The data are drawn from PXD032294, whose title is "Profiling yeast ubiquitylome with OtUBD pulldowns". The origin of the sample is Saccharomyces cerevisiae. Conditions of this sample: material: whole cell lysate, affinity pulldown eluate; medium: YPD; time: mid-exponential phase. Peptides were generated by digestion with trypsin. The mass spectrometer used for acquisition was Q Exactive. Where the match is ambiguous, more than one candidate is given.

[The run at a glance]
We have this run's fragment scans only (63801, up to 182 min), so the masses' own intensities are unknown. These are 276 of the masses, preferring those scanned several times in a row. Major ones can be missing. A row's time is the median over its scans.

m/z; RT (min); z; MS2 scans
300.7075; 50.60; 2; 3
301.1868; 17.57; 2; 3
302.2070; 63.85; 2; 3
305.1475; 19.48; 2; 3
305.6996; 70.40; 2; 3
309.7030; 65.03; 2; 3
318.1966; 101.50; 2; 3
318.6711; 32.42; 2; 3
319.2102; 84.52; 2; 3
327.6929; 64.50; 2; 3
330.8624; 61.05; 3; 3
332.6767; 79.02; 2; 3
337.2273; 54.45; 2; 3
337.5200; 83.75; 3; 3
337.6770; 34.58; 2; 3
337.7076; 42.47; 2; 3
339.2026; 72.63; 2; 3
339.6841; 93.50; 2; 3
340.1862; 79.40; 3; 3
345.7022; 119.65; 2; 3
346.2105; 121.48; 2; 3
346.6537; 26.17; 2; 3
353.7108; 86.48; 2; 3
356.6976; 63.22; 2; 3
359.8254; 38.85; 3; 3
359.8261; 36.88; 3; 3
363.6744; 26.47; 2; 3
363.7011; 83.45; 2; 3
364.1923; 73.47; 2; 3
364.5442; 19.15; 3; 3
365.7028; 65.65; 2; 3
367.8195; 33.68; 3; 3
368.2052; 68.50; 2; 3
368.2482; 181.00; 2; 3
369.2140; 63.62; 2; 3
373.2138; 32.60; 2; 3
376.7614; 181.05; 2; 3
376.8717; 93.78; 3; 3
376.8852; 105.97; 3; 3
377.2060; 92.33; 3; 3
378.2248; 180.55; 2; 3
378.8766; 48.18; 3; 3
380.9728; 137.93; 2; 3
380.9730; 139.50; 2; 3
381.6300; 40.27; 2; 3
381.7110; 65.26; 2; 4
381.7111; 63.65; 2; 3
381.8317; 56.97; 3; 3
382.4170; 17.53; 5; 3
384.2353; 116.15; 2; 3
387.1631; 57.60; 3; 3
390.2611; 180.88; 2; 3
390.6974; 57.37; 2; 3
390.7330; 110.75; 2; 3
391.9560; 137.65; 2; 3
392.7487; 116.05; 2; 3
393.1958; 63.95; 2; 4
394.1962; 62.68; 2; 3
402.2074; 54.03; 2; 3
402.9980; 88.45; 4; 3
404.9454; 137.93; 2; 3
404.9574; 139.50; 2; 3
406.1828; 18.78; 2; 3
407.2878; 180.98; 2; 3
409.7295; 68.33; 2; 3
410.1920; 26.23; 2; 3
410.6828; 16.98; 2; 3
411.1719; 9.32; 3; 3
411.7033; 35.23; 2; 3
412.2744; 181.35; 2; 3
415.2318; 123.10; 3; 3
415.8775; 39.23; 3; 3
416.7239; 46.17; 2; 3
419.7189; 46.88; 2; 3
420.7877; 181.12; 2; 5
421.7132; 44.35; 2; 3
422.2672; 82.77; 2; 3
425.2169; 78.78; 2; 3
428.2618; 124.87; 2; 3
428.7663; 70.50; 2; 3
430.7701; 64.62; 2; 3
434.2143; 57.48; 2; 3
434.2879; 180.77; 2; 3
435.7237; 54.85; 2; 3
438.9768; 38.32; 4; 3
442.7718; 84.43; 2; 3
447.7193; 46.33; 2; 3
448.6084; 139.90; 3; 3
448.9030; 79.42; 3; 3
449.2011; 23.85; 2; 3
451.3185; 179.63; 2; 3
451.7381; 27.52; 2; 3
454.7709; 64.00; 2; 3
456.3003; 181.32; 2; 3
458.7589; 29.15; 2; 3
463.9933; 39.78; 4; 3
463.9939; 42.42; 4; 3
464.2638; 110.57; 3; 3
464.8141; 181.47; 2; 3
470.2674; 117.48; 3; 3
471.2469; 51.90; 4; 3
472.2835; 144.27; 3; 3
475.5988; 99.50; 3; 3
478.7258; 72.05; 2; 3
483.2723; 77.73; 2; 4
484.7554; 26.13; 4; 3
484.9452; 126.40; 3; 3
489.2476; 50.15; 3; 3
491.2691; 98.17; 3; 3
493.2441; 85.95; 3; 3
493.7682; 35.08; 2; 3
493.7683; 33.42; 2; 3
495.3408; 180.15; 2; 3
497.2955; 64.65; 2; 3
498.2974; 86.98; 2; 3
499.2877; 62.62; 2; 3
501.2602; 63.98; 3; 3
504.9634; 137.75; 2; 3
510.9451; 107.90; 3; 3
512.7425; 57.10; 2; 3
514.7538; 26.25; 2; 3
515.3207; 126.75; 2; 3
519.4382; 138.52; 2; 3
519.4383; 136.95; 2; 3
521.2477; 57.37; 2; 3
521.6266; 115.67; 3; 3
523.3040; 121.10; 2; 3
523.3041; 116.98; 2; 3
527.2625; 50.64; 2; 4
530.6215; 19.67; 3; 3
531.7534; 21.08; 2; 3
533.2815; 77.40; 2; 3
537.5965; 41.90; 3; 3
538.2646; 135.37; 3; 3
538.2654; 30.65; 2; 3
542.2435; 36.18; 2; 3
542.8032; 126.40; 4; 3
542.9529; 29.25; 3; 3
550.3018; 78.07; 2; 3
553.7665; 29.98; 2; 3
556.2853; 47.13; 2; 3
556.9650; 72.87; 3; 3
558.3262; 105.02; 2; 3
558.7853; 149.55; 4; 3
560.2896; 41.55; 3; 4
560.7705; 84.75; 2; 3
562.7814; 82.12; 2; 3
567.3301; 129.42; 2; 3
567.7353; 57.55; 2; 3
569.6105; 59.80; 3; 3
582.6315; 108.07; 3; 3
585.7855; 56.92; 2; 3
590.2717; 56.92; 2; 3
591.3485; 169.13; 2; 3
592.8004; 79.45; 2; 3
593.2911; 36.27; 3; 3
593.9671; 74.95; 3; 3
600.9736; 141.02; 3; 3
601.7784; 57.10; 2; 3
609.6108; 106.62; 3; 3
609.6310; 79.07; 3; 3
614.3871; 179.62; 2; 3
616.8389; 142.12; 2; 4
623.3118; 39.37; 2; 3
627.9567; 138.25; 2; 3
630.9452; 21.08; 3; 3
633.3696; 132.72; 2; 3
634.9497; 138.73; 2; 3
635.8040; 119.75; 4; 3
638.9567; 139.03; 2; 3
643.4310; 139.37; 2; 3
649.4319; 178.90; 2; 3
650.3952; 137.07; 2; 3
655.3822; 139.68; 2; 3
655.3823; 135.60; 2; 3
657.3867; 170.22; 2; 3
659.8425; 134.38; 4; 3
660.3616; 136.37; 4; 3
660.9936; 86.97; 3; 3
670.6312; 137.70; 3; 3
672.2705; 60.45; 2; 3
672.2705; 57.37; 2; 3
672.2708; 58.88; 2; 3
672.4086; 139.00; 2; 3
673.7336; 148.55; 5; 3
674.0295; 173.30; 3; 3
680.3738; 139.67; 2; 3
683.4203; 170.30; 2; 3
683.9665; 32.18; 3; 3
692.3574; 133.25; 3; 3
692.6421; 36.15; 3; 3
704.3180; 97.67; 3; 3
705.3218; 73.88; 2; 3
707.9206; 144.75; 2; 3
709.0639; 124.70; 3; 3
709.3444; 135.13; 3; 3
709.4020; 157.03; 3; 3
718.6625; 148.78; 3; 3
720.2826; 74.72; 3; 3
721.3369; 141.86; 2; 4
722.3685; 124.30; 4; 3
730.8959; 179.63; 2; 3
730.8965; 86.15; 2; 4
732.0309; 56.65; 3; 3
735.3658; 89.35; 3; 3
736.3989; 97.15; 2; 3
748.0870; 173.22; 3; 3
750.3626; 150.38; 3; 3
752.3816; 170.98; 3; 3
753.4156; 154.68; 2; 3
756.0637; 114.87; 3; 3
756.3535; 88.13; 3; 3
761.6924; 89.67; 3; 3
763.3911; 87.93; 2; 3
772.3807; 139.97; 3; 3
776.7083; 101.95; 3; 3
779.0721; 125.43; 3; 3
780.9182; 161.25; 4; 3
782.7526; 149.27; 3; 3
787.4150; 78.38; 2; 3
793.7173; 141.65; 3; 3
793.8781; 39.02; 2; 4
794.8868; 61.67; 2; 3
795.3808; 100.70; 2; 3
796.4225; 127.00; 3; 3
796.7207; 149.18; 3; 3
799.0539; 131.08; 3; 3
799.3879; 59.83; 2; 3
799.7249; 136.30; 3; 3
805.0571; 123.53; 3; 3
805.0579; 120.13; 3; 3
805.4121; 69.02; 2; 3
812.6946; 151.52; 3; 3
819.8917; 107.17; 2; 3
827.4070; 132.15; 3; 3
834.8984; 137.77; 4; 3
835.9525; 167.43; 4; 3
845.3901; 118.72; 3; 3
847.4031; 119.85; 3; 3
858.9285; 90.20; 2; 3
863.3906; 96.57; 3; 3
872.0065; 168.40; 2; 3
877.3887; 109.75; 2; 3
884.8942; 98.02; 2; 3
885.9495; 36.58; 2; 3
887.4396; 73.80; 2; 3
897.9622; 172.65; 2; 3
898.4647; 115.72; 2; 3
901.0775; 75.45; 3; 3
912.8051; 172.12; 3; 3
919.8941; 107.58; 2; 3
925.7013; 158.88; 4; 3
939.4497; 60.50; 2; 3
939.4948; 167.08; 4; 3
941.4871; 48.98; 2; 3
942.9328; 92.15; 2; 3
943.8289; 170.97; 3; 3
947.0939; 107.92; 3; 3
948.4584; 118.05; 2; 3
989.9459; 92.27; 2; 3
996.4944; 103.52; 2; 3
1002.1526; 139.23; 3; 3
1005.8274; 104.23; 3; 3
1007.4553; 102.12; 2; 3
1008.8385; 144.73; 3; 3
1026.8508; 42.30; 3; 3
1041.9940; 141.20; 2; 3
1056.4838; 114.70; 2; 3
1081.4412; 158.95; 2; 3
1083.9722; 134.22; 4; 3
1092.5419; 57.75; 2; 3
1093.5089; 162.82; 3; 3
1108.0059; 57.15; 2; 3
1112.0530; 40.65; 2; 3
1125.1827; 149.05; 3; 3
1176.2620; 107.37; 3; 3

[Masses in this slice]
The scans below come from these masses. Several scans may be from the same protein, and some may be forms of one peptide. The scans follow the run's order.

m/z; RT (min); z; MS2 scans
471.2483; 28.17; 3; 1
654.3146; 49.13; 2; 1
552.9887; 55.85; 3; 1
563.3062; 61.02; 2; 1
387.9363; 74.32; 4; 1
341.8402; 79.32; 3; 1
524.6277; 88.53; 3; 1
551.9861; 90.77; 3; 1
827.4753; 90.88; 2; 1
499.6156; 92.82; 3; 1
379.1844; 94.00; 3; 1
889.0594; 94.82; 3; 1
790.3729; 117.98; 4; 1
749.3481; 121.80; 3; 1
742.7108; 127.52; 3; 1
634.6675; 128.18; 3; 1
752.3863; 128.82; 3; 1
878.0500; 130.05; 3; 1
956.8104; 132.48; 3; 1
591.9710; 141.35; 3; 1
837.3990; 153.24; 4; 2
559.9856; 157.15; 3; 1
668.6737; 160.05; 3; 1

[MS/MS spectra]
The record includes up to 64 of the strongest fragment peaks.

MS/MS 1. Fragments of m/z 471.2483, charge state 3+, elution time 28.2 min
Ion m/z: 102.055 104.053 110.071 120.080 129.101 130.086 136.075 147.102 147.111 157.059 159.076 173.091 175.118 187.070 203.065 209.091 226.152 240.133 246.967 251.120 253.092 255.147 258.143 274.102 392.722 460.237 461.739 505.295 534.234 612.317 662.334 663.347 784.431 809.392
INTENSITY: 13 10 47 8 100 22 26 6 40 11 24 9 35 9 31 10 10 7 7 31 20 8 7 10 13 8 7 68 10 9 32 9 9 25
Best candidate: SDAEPKPIENRR, probability 0.75
Assignments: immonium E = 102.055 | y1 = 175.118 | b2 = 203.065 | b3 = 274.102 | y6^2 = 392.722 | y8^2 = 505.295 | y6 = 784.431

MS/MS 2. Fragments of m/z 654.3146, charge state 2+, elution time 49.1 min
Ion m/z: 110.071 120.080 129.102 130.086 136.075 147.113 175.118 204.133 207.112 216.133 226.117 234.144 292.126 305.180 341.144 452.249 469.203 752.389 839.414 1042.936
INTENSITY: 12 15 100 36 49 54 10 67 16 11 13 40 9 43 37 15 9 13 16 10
Best candidate: KN[Ammonia-loss]DQSSNVFASK, probability 0.70
Assignments: immonium F = 120.080 | y1-18 = 129.102 | y1-17 = 130.086 | y1 = 147.113 | y2-18 = 216.133 | b2 = 226.117 | y2 = 234.144 | y3 = 305.180 | b3 = 341.144 | y4 = 452.249 | b4 = 469.203 | y7 = 752.389 | y8 = 839.414

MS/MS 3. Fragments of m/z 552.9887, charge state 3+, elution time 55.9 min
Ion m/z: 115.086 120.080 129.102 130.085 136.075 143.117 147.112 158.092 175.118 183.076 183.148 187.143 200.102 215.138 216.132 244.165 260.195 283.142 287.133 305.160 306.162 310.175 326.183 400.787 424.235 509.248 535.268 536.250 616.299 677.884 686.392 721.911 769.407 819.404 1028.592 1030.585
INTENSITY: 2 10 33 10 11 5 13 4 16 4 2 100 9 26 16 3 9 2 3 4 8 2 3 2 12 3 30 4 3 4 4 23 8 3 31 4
Best candidate: TLAQSKPSDKEVILK, probability 0.90
Assignments: y1-18 = 129.102 | y1-17 = 130.085 | y1 = 147.112 | y3^2 = 187.143 | AQ internal = 200.102 | b2 = 215.138 | SK internal = 216.132 | y2 = 260.195 | AQS internal = 287.133 | y12-17^2 = 677.884 | y12^2 = 686.392 | y13^2 = 721.911 | y9 = 1028.592

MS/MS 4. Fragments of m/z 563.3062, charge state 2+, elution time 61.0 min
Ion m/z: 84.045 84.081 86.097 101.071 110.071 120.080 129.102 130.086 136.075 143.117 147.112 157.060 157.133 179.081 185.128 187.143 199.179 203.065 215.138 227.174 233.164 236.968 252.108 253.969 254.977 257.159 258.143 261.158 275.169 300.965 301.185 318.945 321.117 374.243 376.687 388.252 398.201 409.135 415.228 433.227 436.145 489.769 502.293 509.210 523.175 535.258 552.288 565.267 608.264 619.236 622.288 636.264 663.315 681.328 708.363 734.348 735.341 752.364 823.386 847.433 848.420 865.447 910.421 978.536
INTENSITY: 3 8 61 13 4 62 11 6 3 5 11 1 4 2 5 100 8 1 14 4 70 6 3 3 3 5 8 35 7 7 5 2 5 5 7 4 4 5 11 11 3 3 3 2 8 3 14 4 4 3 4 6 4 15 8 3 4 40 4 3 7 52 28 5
Best candidate: FLLAEHNGPK, probability 0.99
Assignments: immonium E-18 = 84.045 | immonium K-17 = 84.081 | immonium L/I = 86.097 | immonium H = 110.071 | immonium F = 120.080 | y1-18 = 129.102 | y1-17 = 130.086 | y1 = 147.112 | LA-28 internal = 157.133 | LA internal = 185.128 | LL-28 internal = 199.179 | LL internal = 227.174 | a2 = 233.164 | HN internal = 252.108 | b2 = 261.158 | y3 = 301.185 | b3 = 374.243 | y7^2 = 376.687 | y4-17 = 398.201 | y4 = 415.228 | y8^2 = 433.227 | y9^2 = 489.769 | y5-17 = 535.258 | y5 = 552.288 | y6-18 = 663.315 | y6 = 681.328 | y7-18 = 734.348 | y7-17 = 735.341 | y7 = 752.364 | y8-18 = 847.433 | y8-17 = 848.420 | y8 = 865.447 | y9 = 978.536

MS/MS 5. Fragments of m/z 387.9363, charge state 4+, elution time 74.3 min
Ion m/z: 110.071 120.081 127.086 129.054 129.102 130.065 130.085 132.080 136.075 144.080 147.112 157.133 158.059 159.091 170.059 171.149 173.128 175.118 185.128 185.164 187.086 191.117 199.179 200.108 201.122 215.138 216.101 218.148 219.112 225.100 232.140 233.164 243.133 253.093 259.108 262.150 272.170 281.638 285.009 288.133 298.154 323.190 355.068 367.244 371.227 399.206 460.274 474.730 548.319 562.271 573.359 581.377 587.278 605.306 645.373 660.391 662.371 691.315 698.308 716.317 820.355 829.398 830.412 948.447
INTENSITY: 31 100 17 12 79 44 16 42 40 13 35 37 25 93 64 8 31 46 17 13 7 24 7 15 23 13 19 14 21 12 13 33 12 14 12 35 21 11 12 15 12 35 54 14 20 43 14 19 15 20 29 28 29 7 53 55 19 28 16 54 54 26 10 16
Best candidate: VWEWKEEYHSR, probability 0.98
Assignments: immonium H = 110.071 | immonium Y = 136.075 | immonium W = 159.091 | y1 = 175.118 | y3^2 = 200.108 | y2 = 262.150 | y4^2 = 281.638 | y3 = 399.206 | y7^2 = 474.730 | y4 = 562.271 | y5 = 691.315 | y10-18^2 = 716.317 | y6 = 820.355 | y7 = 948.447

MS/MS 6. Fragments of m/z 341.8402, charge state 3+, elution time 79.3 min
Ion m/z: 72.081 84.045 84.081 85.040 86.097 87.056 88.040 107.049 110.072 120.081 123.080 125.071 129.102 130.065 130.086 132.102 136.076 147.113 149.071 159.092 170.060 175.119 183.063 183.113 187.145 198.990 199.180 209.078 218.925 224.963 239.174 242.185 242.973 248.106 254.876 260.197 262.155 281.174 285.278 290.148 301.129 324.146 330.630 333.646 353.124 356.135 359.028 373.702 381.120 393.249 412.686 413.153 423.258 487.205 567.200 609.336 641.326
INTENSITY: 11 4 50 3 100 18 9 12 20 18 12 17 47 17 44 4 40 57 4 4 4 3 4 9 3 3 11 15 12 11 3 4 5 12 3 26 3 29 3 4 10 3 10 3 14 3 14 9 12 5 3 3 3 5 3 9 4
Best candidate: NYHWYLK, probability 0.99
Assignments: immonium K-17 = 84.081 | immonium L/I = 86.097 | a1 = 87.056 | immonium H = 110.072 | y1-18 = 129.102 | y1-17 = 130.086 | immonium Y = 136.076 | y1 = 147.113 | immonium W = 159.092 | y2-18 = 242.185 | y2 = 260.197 | b4^2 = 301.129 | HW internal = 324.146 | y5^2 = 373.702 | y3 = 423.258 | YHW internal = 487.205 | y4 = 609.336

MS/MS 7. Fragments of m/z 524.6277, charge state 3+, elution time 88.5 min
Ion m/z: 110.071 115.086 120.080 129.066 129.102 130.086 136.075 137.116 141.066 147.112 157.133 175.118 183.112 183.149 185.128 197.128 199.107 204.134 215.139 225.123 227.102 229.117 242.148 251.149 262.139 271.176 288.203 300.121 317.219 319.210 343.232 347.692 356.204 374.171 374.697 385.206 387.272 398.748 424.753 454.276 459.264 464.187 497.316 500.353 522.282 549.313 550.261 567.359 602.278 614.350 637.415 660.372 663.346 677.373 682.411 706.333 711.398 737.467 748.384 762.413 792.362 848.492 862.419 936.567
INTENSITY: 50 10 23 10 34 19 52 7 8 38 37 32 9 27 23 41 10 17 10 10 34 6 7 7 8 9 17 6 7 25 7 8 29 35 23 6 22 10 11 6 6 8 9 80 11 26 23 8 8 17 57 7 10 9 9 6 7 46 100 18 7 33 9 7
Best candidate: KKEVEPIPEFIDK, probability 0.99
Assignments: immonium F = 120.080 | b2^2 = 129.102 | y1-17 = 130.086 | y1 = 147.112 | y2 = 262.139 | b6-17^2 = 347.692 | b6^2 = 356.204 | PEF internal = 374.171 | y6^2 = 374.697 | PEFID internal = 602.278 | b5 = 614.350 | b6 = 711.398 | y6 = 748.384
Probable co-eluting peptide: LAQGLLHLGK (2+, m/z 525.33): b2 = 185.128 | y2 = 204.134 | y3 = 317.219 | y4 = 454.276 | y5 = 567.359 | y7 = 737.467

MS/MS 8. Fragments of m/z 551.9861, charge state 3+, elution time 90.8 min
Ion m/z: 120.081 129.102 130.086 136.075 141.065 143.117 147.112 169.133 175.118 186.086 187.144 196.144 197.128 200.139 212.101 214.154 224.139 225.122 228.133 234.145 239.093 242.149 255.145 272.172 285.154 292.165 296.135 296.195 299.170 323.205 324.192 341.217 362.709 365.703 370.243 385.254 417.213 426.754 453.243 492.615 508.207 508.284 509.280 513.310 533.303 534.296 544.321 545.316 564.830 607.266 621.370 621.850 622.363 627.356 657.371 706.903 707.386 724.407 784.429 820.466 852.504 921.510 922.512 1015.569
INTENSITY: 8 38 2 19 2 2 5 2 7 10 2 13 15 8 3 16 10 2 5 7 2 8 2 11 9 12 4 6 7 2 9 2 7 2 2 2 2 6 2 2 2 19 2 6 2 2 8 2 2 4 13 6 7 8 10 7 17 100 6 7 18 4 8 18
Best candidate: QLVANIYKPNQIPR, probability 0.99
Assignments: immonium Y = 136.075 | y1 = 175.118 | AN internal = 186.086 | NI-28 internal = 200.139 | PN internal = 212.101 | a2 = 214.154 | b2-18 = 224.139 | b2-17 = 225.122 | NI internal = 228.133 | b2 = 242.149 | y2-17 = 255.145 | y2 = 272.172 | VAN internal = 285.154 | YK internal = 292.165 | ANI internal = 299.170 | b3-18 = 323.205 | b3-17 = 324.192 | b3 = 341.217 | y6^2 = 362.709 | y3 = 385.254 | y7^2 = 426.754 | PNQI internal = 453.243 | y8^2 = 508.284 | y4 = 513.310 | y9^2 = 564.830 | b6-18 = 621.370 | y10^2 = 621.850 | y5 = 627.356 | y11^2 = 657.371 | y12^2 = 706.903 | y6-17 = 707.386 | y6 = 724.407 | b7-18 = 784.429 | y7 = 852.504 | y8 = 1015.569

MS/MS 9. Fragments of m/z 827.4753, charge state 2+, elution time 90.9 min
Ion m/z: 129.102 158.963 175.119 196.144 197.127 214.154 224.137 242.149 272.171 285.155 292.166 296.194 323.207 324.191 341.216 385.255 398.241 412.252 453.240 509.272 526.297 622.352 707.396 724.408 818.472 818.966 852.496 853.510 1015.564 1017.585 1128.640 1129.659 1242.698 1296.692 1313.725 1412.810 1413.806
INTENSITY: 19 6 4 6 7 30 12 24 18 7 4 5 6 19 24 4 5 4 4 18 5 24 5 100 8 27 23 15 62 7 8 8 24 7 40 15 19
The same neutral mass as scan 8, at another charge and at about the same time. The peaks in common include scan 8's b2, b3, y1, y2, y3, y6, y7 and y8.
Best candidate: QLVANIYKPNQIPR, probability 0.99
Assignments: y1 = 175.119 | a2 = 214.154 | b2-18 = 224.137 | b2 = 242.149 | y2 = 272.171 | VAN internal = 285.155 | YK internal = 292.166 | b3-18 = 323.207 | b3-17 = 324.191 | b3 = 341.216 | y3 = 385.255 | LVAN internal = 398.241 | b4 = 412.252 | PNQI internal = 453.240 | b5-17 = 509.272 | b5 = 526.297 | b6-17 = 622.352 | y6 = 724.408 | precursor-18^2 = 818.472 | precursor-17^2 = 818.966 | y7 = 852.496 | y8 = 1015.564 | y9 = 1128.640 | y10 = 1242.698 | y11-17 = 1296.692 | y11 = 1313.725 | y12 = 1412.810 | y12 iso1 = 1413.806

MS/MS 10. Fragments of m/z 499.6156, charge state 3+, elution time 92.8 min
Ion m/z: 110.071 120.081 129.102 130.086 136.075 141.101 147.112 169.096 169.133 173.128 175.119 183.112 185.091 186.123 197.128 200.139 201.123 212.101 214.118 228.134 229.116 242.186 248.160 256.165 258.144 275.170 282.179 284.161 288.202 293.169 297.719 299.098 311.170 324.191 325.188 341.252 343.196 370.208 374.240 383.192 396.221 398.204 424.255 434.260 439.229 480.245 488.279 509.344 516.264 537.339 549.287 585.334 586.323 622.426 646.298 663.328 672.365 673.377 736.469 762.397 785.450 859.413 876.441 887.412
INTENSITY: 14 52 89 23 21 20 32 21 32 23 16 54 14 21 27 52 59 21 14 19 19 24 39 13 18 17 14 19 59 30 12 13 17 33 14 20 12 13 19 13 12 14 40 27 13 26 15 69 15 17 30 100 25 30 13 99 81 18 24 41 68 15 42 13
Best candidate: EVLSSPVLSPNVQK, probability 0.99
Assignments: y1-18 = 129.102 | y1-17 = 130.086 | y1 = 147.112 | a2 = 201.123 | b2 = 229.116 | y2-17 = 258.144 | y2 = 275.170 | SPV internal = 284.161 | y5^2 = 293.169 | PNV internal = 311.170 | b3-18 = 324.191 | y3 = 374.240 | SPNV internal = 398.204 | PNVQ internal = 439.229 | y4 = 488.279 | b5 = 516.264 | y5 = 585.334 | y6 = 672.365 | y7 = 785.450

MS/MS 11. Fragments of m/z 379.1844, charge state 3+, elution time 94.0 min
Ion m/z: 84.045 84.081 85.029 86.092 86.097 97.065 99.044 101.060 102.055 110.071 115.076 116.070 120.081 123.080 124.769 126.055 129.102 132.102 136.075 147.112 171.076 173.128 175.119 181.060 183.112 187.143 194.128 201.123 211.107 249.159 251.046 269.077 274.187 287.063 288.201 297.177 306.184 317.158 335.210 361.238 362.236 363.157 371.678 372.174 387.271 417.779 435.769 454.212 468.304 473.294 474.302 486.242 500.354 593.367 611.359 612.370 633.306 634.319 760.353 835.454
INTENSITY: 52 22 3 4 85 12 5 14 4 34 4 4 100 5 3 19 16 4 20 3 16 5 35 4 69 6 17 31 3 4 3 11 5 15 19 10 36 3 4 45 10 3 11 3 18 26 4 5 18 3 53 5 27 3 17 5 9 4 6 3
Best candidate: EVFC[Methylthio]HSLVR, probability 0.99
Assignments: immonium E-18 = 84.045 | immonium L/I = 86.097 | a1 = 102.055 | immonium H = 110.071 | immonium F = 120.081 | y1 = 175.119 | a2 = 201.123 | b2-18 = 211.107 | y2 = 274.187 | C[Methylthio]H internal = 287.063 | y5-18^2 = 297.177 | y5^2 = 306.184 | y6-18^2 = 371.678 | y3 = 387.271 | y7^2 = 454.212 | y4 = 474.302 | y5 = 611.359 | y6 = 760.353

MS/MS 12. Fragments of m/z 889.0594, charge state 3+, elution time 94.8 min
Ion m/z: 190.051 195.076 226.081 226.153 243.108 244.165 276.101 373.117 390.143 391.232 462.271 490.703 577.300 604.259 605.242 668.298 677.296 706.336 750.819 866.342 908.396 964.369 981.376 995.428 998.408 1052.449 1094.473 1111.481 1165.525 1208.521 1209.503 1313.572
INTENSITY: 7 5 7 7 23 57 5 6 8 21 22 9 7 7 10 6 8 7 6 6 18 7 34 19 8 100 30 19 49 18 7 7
Best candidate: QNNQHFNDINQM[Oxidation]LGSSDEDAFPK, probability 0.99
Assignments: b2-17 = 226.081 | y2-18 = 226.153 | b2 = 243.108 | y2 = 244.165 | QM[Oxidation] internal = 276.101 | NQM[Oxidation] internal = 390.143 | y3 = 391.232 | y4 = 462.271 | b8-18^2 = 490.703 | y5 = 577.300 | b5-18 = 604.259 | b5-17 = 605.242 | b11-18^2 = 668.298 | b11^2 = 677.296 | y6 = 706.336 | b12^2 = 750.819 | b7-17 = 866.342 | y8 = 908.396 | b8-17 = 981.376 | y9 = 995.428 | b8 = 998.408 | y10 = 1052.449 | b9-17 = 1094.473 | b9 = 1111.481 | y11 = 1165.525 | b10-17 = 1208.521

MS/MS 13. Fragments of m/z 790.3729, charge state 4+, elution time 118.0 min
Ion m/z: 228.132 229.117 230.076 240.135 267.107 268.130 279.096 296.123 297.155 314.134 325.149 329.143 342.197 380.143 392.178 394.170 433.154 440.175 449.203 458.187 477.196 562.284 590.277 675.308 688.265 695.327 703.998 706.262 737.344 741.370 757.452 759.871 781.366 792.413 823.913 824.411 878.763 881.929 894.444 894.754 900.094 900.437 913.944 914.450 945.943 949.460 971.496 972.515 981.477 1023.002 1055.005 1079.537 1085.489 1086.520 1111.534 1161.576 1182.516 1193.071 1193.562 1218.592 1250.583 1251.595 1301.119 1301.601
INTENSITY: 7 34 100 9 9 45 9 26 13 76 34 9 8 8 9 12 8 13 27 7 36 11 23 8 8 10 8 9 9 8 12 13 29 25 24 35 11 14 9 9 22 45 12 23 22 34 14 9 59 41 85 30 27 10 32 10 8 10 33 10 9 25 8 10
Best candidate: no peptide assigned

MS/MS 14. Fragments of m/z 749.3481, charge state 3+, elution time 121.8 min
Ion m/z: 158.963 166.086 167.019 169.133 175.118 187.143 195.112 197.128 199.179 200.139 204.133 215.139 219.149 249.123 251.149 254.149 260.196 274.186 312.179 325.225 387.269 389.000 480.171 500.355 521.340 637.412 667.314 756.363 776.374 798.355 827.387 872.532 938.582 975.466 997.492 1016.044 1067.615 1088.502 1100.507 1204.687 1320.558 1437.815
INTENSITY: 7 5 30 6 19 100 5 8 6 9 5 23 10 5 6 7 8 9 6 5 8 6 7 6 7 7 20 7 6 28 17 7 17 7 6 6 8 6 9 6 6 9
Best candidate: HLSSNQMYTDAAVAYEM[Oxidation]LGK picked at isotope +1, probability 0.90
Assignments: y2 = 204.133 | b2 = 251.149 | b6 = 667.314 | y6 = 756.363 | b7 = 798.355 | y7 = 827.387 | y9 = 997.492

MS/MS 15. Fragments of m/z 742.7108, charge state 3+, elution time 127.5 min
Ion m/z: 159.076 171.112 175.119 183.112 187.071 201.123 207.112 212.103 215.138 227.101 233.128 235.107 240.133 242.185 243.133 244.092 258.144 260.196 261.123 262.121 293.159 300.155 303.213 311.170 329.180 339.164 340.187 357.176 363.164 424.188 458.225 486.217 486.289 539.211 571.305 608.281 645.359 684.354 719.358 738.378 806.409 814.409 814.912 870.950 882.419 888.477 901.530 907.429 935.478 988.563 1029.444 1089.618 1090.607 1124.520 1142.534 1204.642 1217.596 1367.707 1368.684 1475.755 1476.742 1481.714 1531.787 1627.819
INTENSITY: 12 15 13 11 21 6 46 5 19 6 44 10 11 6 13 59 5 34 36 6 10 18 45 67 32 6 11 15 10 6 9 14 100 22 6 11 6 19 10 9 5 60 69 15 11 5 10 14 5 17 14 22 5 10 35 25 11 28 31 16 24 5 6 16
Best candidate: ADGIELPYYDTSSSKIPELK, probability 0.99
Assignments: a2 = 159.076 | b2 = 187.071 | y2-18 = 242.185 | b3 = 244.092 | y2 = 260.196 | GIE internal = 300.155 | a4 = 329.180 | b4-18 = 339.164 | ELP internal = 340.187 | b4 = 357.176 | PYY internal = 424.188 | a5 = 458.225 | b5 = 486.217 | y4 = 486.289 | PYYD internal = 539.211 | y12^2 = 684.354 | y14^2 = 814.409 | y14^2 iso1 = 814.912 | y15^2 = 870.950 | y8 = 901.530 | y16^2 = 935.478 | y9 = 988.563 | y10 = 1089.618 | y11 = 1204.642 | y12 = 1367.707 | y14 = 1627.819

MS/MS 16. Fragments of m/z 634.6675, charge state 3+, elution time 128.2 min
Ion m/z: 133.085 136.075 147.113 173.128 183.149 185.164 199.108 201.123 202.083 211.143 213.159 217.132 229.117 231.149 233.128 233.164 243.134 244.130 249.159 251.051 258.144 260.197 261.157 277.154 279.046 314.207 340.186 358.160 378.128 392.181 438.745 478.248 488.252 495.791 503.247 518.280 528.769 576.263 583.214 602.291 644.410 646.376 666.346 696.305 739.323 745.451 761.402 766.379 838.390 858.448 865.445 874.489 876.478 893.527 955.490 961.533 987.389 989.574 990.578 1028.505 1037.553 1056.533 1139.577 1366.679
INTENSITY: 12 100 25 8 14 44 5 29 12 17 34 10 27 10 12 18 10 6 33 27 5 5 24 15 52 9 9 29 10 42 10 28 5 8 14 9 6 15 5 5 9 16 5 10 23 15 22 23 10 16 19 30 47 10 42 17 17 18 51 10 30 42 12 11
Best candidate: KFLFDDVYLDKEIEK, probability 0.99
Assignments: immonium Y = 136.075 | y1 = 147.113 | y2-18 = 258.144 | FDD internal = 378.128 | YLD internal = 392.181 | y4 = 518.280 | y5 = 646.376 | y6 = 761.402 | b6 = 766.379 | b7 = 865.445 | y7 = 874.489 | b8 = 1028.505 | y8 = 1037.553 | y11 = 1366.679

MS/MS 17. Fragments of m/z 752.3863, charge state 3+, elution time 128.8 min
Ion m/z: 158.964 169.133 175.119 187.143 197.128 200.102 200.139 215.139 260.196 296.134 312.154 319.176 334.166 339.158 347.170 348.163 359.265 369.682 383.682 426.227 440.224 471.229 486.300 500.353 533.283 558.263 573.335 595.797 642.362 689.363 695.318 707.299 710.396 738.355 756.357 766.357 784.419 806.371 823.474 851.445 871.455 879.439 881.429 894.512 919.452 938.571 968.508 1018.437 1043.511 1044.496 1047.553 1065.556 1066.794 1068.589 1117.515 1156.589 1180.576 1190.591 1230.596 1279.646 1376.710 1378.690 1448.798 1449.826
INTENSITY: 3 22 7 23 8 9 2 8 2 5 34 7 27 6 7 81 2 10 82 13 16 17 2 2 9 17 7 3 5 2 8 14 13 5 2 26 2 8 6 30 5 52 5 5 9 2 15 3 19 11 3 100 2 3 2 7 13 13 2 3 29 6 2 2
Best candidate: RGAADSHAIPVDPPSYFDVLK, probability 0.99
Assignments: PV-28 internal = 169.133 | PV internal = 197.128 | GAA internal = 200.102 | y2 = 260.196 | SHA internal = 296.134 | PVD internal = 312.154 | b7-18^2 = 339.158 | b7^2 = 348.163 | y3 = 359.265 | b8^2 = 383.682 | b9^2 = 440.224 | b5 = 471.229 | y9^2 = 533.283 | b6 = 558.263 | b12^2 = 595.797 | b7 = 695.318 | PPSYFD internal = 707.299 | b8 = 766.357 | y6 = 784.419 | a9 = 851.445 | y7 = 871.455 | b9 = 879.439 | y8 = 968.508 | y9-18 = 1047.553 | y9 = 1065.556 | y10 = 1180.576 | b12 = 1190.591 | y11 = 1279.646 | y12 = 1376.710

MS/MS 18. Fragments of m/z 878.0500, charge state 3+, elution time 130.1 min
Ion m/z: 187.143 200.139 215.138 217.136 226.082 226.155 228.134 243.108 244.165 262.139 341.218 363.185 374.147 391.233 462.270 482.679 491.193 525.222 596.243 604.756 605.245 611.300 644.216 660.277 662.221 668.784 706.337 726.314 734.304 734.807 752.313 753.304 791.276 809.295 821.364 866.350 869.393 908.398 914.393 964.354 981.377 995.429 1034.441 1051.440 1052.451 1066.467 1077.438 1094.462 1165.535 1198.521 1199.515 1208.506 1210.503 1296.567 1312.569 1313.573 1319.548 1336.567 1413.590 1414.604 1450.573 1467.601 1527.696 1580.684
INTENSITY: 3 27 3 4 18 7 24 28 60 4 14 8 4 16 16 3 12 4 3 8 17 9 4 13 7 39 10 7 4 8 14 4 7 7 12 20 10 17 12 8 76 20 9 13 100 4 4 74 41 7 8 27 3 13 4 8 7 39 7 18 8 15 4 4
Against scan 12, this peptide measures about 33.03 Da lighter. The peaks in common include that scan's y2, y3, y4, y6, y8, y9, y10 and y11. Moved by the same mass, divided by the ion's charge: that scan's b12^2 to 734.304.
Best candidate: [Gln->pyro-Glu]-QNNQHFNDINQMLGSSDEDAFPK, probability 0.99
Assignments: IN-28 internal = 200.139 | b2 = 226.082 | y2-18 = 226.155 | IN internal = 228.134 | NQ internal = 243.108 | y2 = 244.165 | NQM internal = 374.147 | y3 = 391.233 | y4 = 462.270 | b8-17^2 = 482.679 | b8^2 = 491.193 | b10-17^2 = 596.243 | b10^2 = 604.756 | b5 = 605.245 | b11-17^2 = 660.277 | b11^2 = 668.784 | y6 = 706.337 | b12^2 = 734.304 | b6 = 752.313 | y7 = 821.364 | b7 = 866.350 | y8 = 908.398 | b8-17 = 964.354 | b8 = 981.377 | y9 = 995.429 | y10-18 = 1034.441 | y10 = 1052.451 | a9 = 1066.467 | b9-17 = 1077.438 | b9 = 1094.462 | y11 = 1165.535 | b10 = 1208.506 | y12 = 1296.567 | b11-17 = 1319.548 | b11 = 1336.567 | b12-17 = 1450.573 | b12 = 1467.601 | b13 = 1580.684

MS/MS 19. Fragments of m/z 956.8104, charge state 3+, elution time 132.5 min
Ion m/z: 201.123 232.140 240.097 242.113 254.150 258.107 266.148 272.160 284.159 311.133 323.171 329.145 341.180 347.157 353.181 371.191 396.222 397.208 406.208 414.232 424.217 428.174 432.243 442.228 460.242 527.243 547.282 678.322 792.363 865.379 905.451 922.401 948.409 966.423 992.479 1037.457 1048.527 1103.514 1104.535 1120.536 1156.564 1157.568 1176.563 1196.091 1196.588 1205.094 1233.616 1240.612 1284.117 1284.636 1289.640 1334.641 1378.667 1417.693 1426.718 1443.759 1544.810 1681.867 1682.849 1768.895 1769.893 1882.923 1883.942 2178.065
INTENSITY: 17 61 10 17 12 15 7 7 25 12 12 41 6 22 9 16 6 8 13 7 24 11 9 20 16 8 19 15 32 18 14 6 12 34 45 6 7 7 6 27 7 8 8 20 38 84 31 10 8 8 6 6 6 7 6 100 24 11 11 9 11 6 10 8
Best candidate: LSTSAPSENVNSHTPILQSLNMSLDGR, probability 0.99
Assignments: b2 = 201.123 | y2 = 232.140 | b3-18 = 284.159 | STSA internal = 347.157 | b4-18 = 371.191 | PSEN internal = 428.174 | a5 = 432.243 | b5-18 = 442.228 | b5 = 460.242 | PSENV internal = 527.243 | y5 = 547.282 | y6 = 678.322 | y7 = 792.363 | y8 = 905.451 | y9 = 992.479 | y19^2 = 1048.527 | y10-17 = 1103.514 | y20-17^2 = 1104.535 | y10 = 1120.536 | y21^2 = 1156.564 | b23-18^2 = 1196.091 | b23-18^2 iso1 = 1196.588 | b23^2 = 1205.094 | y11 = 1233.616 | y23^2 = 1240.612 | y24^2 = 1284.117 | y25^2 = 1334.641 | y13-17 = 1426.718 | y13 = 1443.759 | y14 = 1544.810 | y15 = 1681.867 | y16 = 1768.895 | y16 iso1 = 1769.893 | y17 = 1882.923 | y17 iso1 = 1883.942

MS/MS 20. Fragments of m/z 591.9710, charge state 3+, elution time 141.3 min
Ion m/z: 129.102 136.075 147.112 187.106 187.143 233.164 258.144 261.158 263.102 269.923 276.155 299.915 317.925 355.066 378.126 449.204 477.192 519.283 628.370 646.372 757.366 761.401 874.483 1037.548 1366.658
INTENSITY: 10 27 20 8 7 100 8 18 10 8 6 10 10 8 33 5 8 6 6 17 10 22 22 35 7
Compared with scan 16, this peptide measures about 128.09 Da lighter. Shared peaks include scan 16's y1, y5, y6, y7, y8 and y11.
Best candidate: FLFDDVYLDKEIEK, probability 0.99
Assignments: y1-18 = 129.102 | immonium Y = 136.075 | y1 = 147.112 | a2 = 233.164 | y2-18 = 258.144 | b2 = 261.158 | FD internal = 263.102 | y2 = 276.155 | FDD internal = 378.126 | FDDV internal = 477.192 | y8^2 = 519.283 | y5-18 = 628.370 | y5 = 646.372 | y12^2 = 757.366 | y6 = 761.401 | y7 = 874.483 | y8 = 1037.548 | y11 = 1366.658

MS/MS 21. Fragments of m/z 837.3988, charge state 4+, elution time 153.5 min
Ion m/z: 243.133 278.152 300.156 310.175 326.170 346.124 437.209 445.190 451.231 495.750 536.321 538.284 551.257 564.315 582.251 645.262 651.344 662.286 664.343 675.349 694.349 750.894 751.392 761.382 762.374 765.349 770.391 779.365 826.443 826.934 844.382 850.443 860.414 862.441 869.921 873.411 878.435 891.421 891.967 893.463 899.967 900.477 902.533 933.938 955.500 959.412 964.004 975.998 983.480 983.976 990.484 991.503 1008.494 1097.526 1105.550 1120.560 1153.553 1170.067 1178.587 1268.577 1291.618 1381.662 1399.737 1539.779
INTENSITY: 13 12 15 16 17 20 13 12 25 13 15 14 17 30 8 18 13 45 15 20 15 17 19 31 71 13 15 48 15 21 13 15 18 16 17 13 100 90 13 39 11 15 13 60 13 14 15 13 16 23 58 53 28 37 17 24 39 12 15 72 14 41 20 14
Best candidate: ALEHLSEIDKDGNVSEEVIDYVESHDLYK, probability 0.90
Assignments: LE internal = 243.133 | y2 = 310.175 | SEE internal = 346.124 | y7-18^2 = 437.209 | SEID internal = 445.190 | b4 = 451.231 | y8^2 = 495.750 | a5 = 536.321 | y4 = 538.284 | b5 = 564.315 | b6 = 651.344 | y5 = 675.349 | b14^2 = 761.382 | y6 = 762.374 | b16-18^2 = 860.414 | y14^2 = 869.921 | y7-18 = 873.411 | y7 = 891.421 | b8 = 893.463 | b17^2 = 933.938 | b18^2 = 983.480 | b18^2 iso1 = 983.976 | y8 = 990.484 | b9 = 1008.494 | b20^2 = 1097.526 | y9 = 1153.553 | y20^2 = 1170.067 | y10 = 1268.577 | b12-17 = 1291.618 | y11 = 1381.662

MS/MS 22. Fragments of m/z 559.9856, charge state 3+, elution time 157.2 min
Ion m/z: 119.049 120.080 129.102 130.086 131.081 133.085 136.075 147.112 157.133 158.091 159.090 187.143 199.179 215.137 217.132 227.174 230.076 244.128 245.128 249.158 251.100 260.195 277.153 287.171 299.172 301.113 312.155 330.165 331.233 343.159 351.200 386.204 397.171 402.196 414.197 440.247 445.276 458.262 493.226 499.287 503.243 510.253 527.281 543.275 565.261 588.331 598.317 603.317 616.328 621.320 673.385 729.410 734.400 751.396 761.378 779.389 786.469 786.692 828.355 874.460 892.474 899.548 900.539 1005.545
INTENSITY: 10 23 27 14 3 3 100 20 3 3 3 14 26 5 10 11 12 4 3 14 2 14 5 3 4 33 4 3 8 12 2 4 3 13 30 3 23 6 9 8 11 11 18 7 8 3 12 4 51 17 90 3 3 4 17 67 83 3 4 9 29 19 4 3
Best candidate: SAKDTLYILLDNALK, probability 0.99
Assignments: y1-18 = 129.102 | y1-17 = 130.086 | a2 = 131.081 | immonium Y = 136.075 | y1 = 147.112 | TL-28 internal = 187.143 | IL-28 internal = 199.179 | TL internal = 215.137 | IL internal = 227.174 | DN internal = 230.076 | KD internal = 244.128 | LY-28 internal = 249.158 | y2 = 260.195 | LY internal = 277.153 | b3 = 287.171 | NAL internal = 299.172 | DNA internal = 301.113 | DTL-18 internal = 312.155 | DTL internal = 330.165 | y3 = 331.233 | LDN internal = 343.159 | b4 = 402.196 | LDNA internal = 414.197 | y4 = 445.276 | KDTL internal = 458.262 | DTLY internal = 493.226 | b5 = 503.243 | y5-17 = 543.275 | a6 = 588.331 | b6-18 = 598.317 | b6 = 616.328 | y6 = 673.385 | a7 = 751.396 | b7-18 = 761.378 | b7 = 779.389 | y7 = 786.469 | b8-18 = 874.460 | b8 = 892.474 | y8 = 899.548

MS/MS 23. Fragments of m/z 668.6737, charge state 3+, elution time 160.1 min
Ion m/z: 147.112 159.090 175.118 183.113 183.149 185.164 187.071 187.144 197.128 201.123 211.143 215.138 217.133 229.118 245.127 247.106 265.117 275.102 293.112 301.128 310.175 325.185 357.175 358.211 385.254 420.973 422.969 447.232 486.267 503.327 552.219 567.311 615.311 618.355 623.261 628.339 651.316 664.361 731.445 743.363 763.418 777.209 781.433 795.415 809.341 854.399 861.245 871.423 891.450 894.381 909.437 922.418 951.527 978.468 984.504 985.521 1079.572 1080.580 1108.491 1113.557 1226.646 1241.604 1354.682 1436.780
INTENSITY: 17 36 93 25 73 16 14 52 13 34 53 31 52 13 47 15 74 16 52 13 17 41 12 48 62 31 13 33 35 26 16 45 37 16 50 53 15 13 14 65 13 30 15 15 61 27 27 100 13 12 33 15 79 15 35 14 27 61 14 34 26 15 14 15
Best candidate: EYLPFLQELQDNEPLR, probability 0.99
Assignments: y1 = 175.118 | a2 = 265.117 | b2-18 = 275.102 | b2 = 293.112 | LQD internal = 357.175 | LPF internal = 358.211 | y3 = 385.254 | PFLQ internal = 486.267 | PFLQE internal = 615.311 | y5 = 628.339 | y6 = 743.363 | y7-17 = 854.399 | y7 = 871.423 | b7 = 891.450 | y8 = 984.504 | y9 = 1113.557 | y10 = 1241.604 | y11 = 1354.682

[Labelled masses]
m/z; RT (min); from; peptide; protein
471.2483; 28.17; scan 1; SDAEPKPIENRR (uncertain); NUP145, if the peptide is right
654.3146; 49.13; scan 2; KN[Ammonia-loss]DQSSNVFASK (uncertain); ALY1, if the peptide is right
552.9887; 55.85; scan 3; TLAQSKPSDKEVILK; NUP145
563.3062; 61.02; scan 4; FLLAEHNGPK; ALY1
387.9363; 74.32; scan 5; VWEWKEEYHSR; VAS1
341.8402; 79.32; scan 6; NYHWYLK; IKI3
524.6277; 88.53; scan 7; KKEVEPIPEFIDK; VAS1
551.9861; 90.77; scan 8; QLVANIYKPNQIPR; ALY1
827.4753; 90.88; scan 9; QLVANIYKPNQIPR; ALY1
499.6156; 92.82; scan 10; EVLSSPVLSPNVQK; ALY1
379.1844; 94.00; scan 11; EVFC[Methylthio]HSLVR; VAS1
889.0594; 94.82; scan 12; QNNQHFNDINQM[Oxidation]LGSSDEDAFPK; ALY1
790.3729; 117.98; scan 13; unknown; -
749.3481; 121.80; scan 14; HLSSNQMYTDAAVAYEM[Oxidation]LGK picked at isotope +1; IKI3
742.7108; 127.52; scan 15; ADGIELPYYDTSSSKIPELK; ALY1
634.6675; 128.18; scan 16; KFLFDDVYLDKEIEK; NUP145
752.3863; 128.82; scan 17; RGAADSHAIPVDPPSYFDVLK; ALY1
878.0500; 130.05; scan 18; [Gln->pyro-Glu]-QNNQHFNDINQMLGSSDEDAFPK; ALY1
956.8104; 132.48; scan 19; LSTSAPSENVNSHTPILQSLNMSLDGR; ALY1
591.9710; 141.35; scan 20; FLFDDVYLDKEIEK; NUP145
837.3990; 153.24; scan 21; ALEHLSEIDKDGNVSEEVIDYVESHDLYK; IKI3
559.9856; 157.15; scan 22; SAKDTLYILLDNALK; VAS1
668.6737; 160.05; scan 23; EYLPFLQELQDNEPLR; IKI3

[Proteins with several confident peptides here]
- Scans 3, 16 and 20: 3 peptides of Nucleoporin NUP145 (NUP145, P49687). These scans cover residues 639-653 and 788-802 of its 1317 residues. Scan 1 may belong here too.
- Scans 4, 8, 9, 10, 12, 15, 17, 18 and 19: 7 peptides of Arrestin-related trafficking adapter 6 (ALY1, P36117). These scans cover residues 415-424, 565-578, 620-633, 671-711, 754-780 and 799-821 of its 915 residues. Scan 2 may belong here too.
- Scans 5, 7, 11 and 22: 4 peptides of Valine--tRNA ligase, mitochondrial (VAS1, P07806). These scans cover residues 116-128, 262-272, 689-697 and 884-898 of its 1104 residues.
- Scans 6, 14, 21 and 23: 4 peptides of Elongator complex protein 1 (IKI3, Q06706). These scans cover residues 384-390, 950-965, 980-1008 and 1031-1050 of its 1349 residues.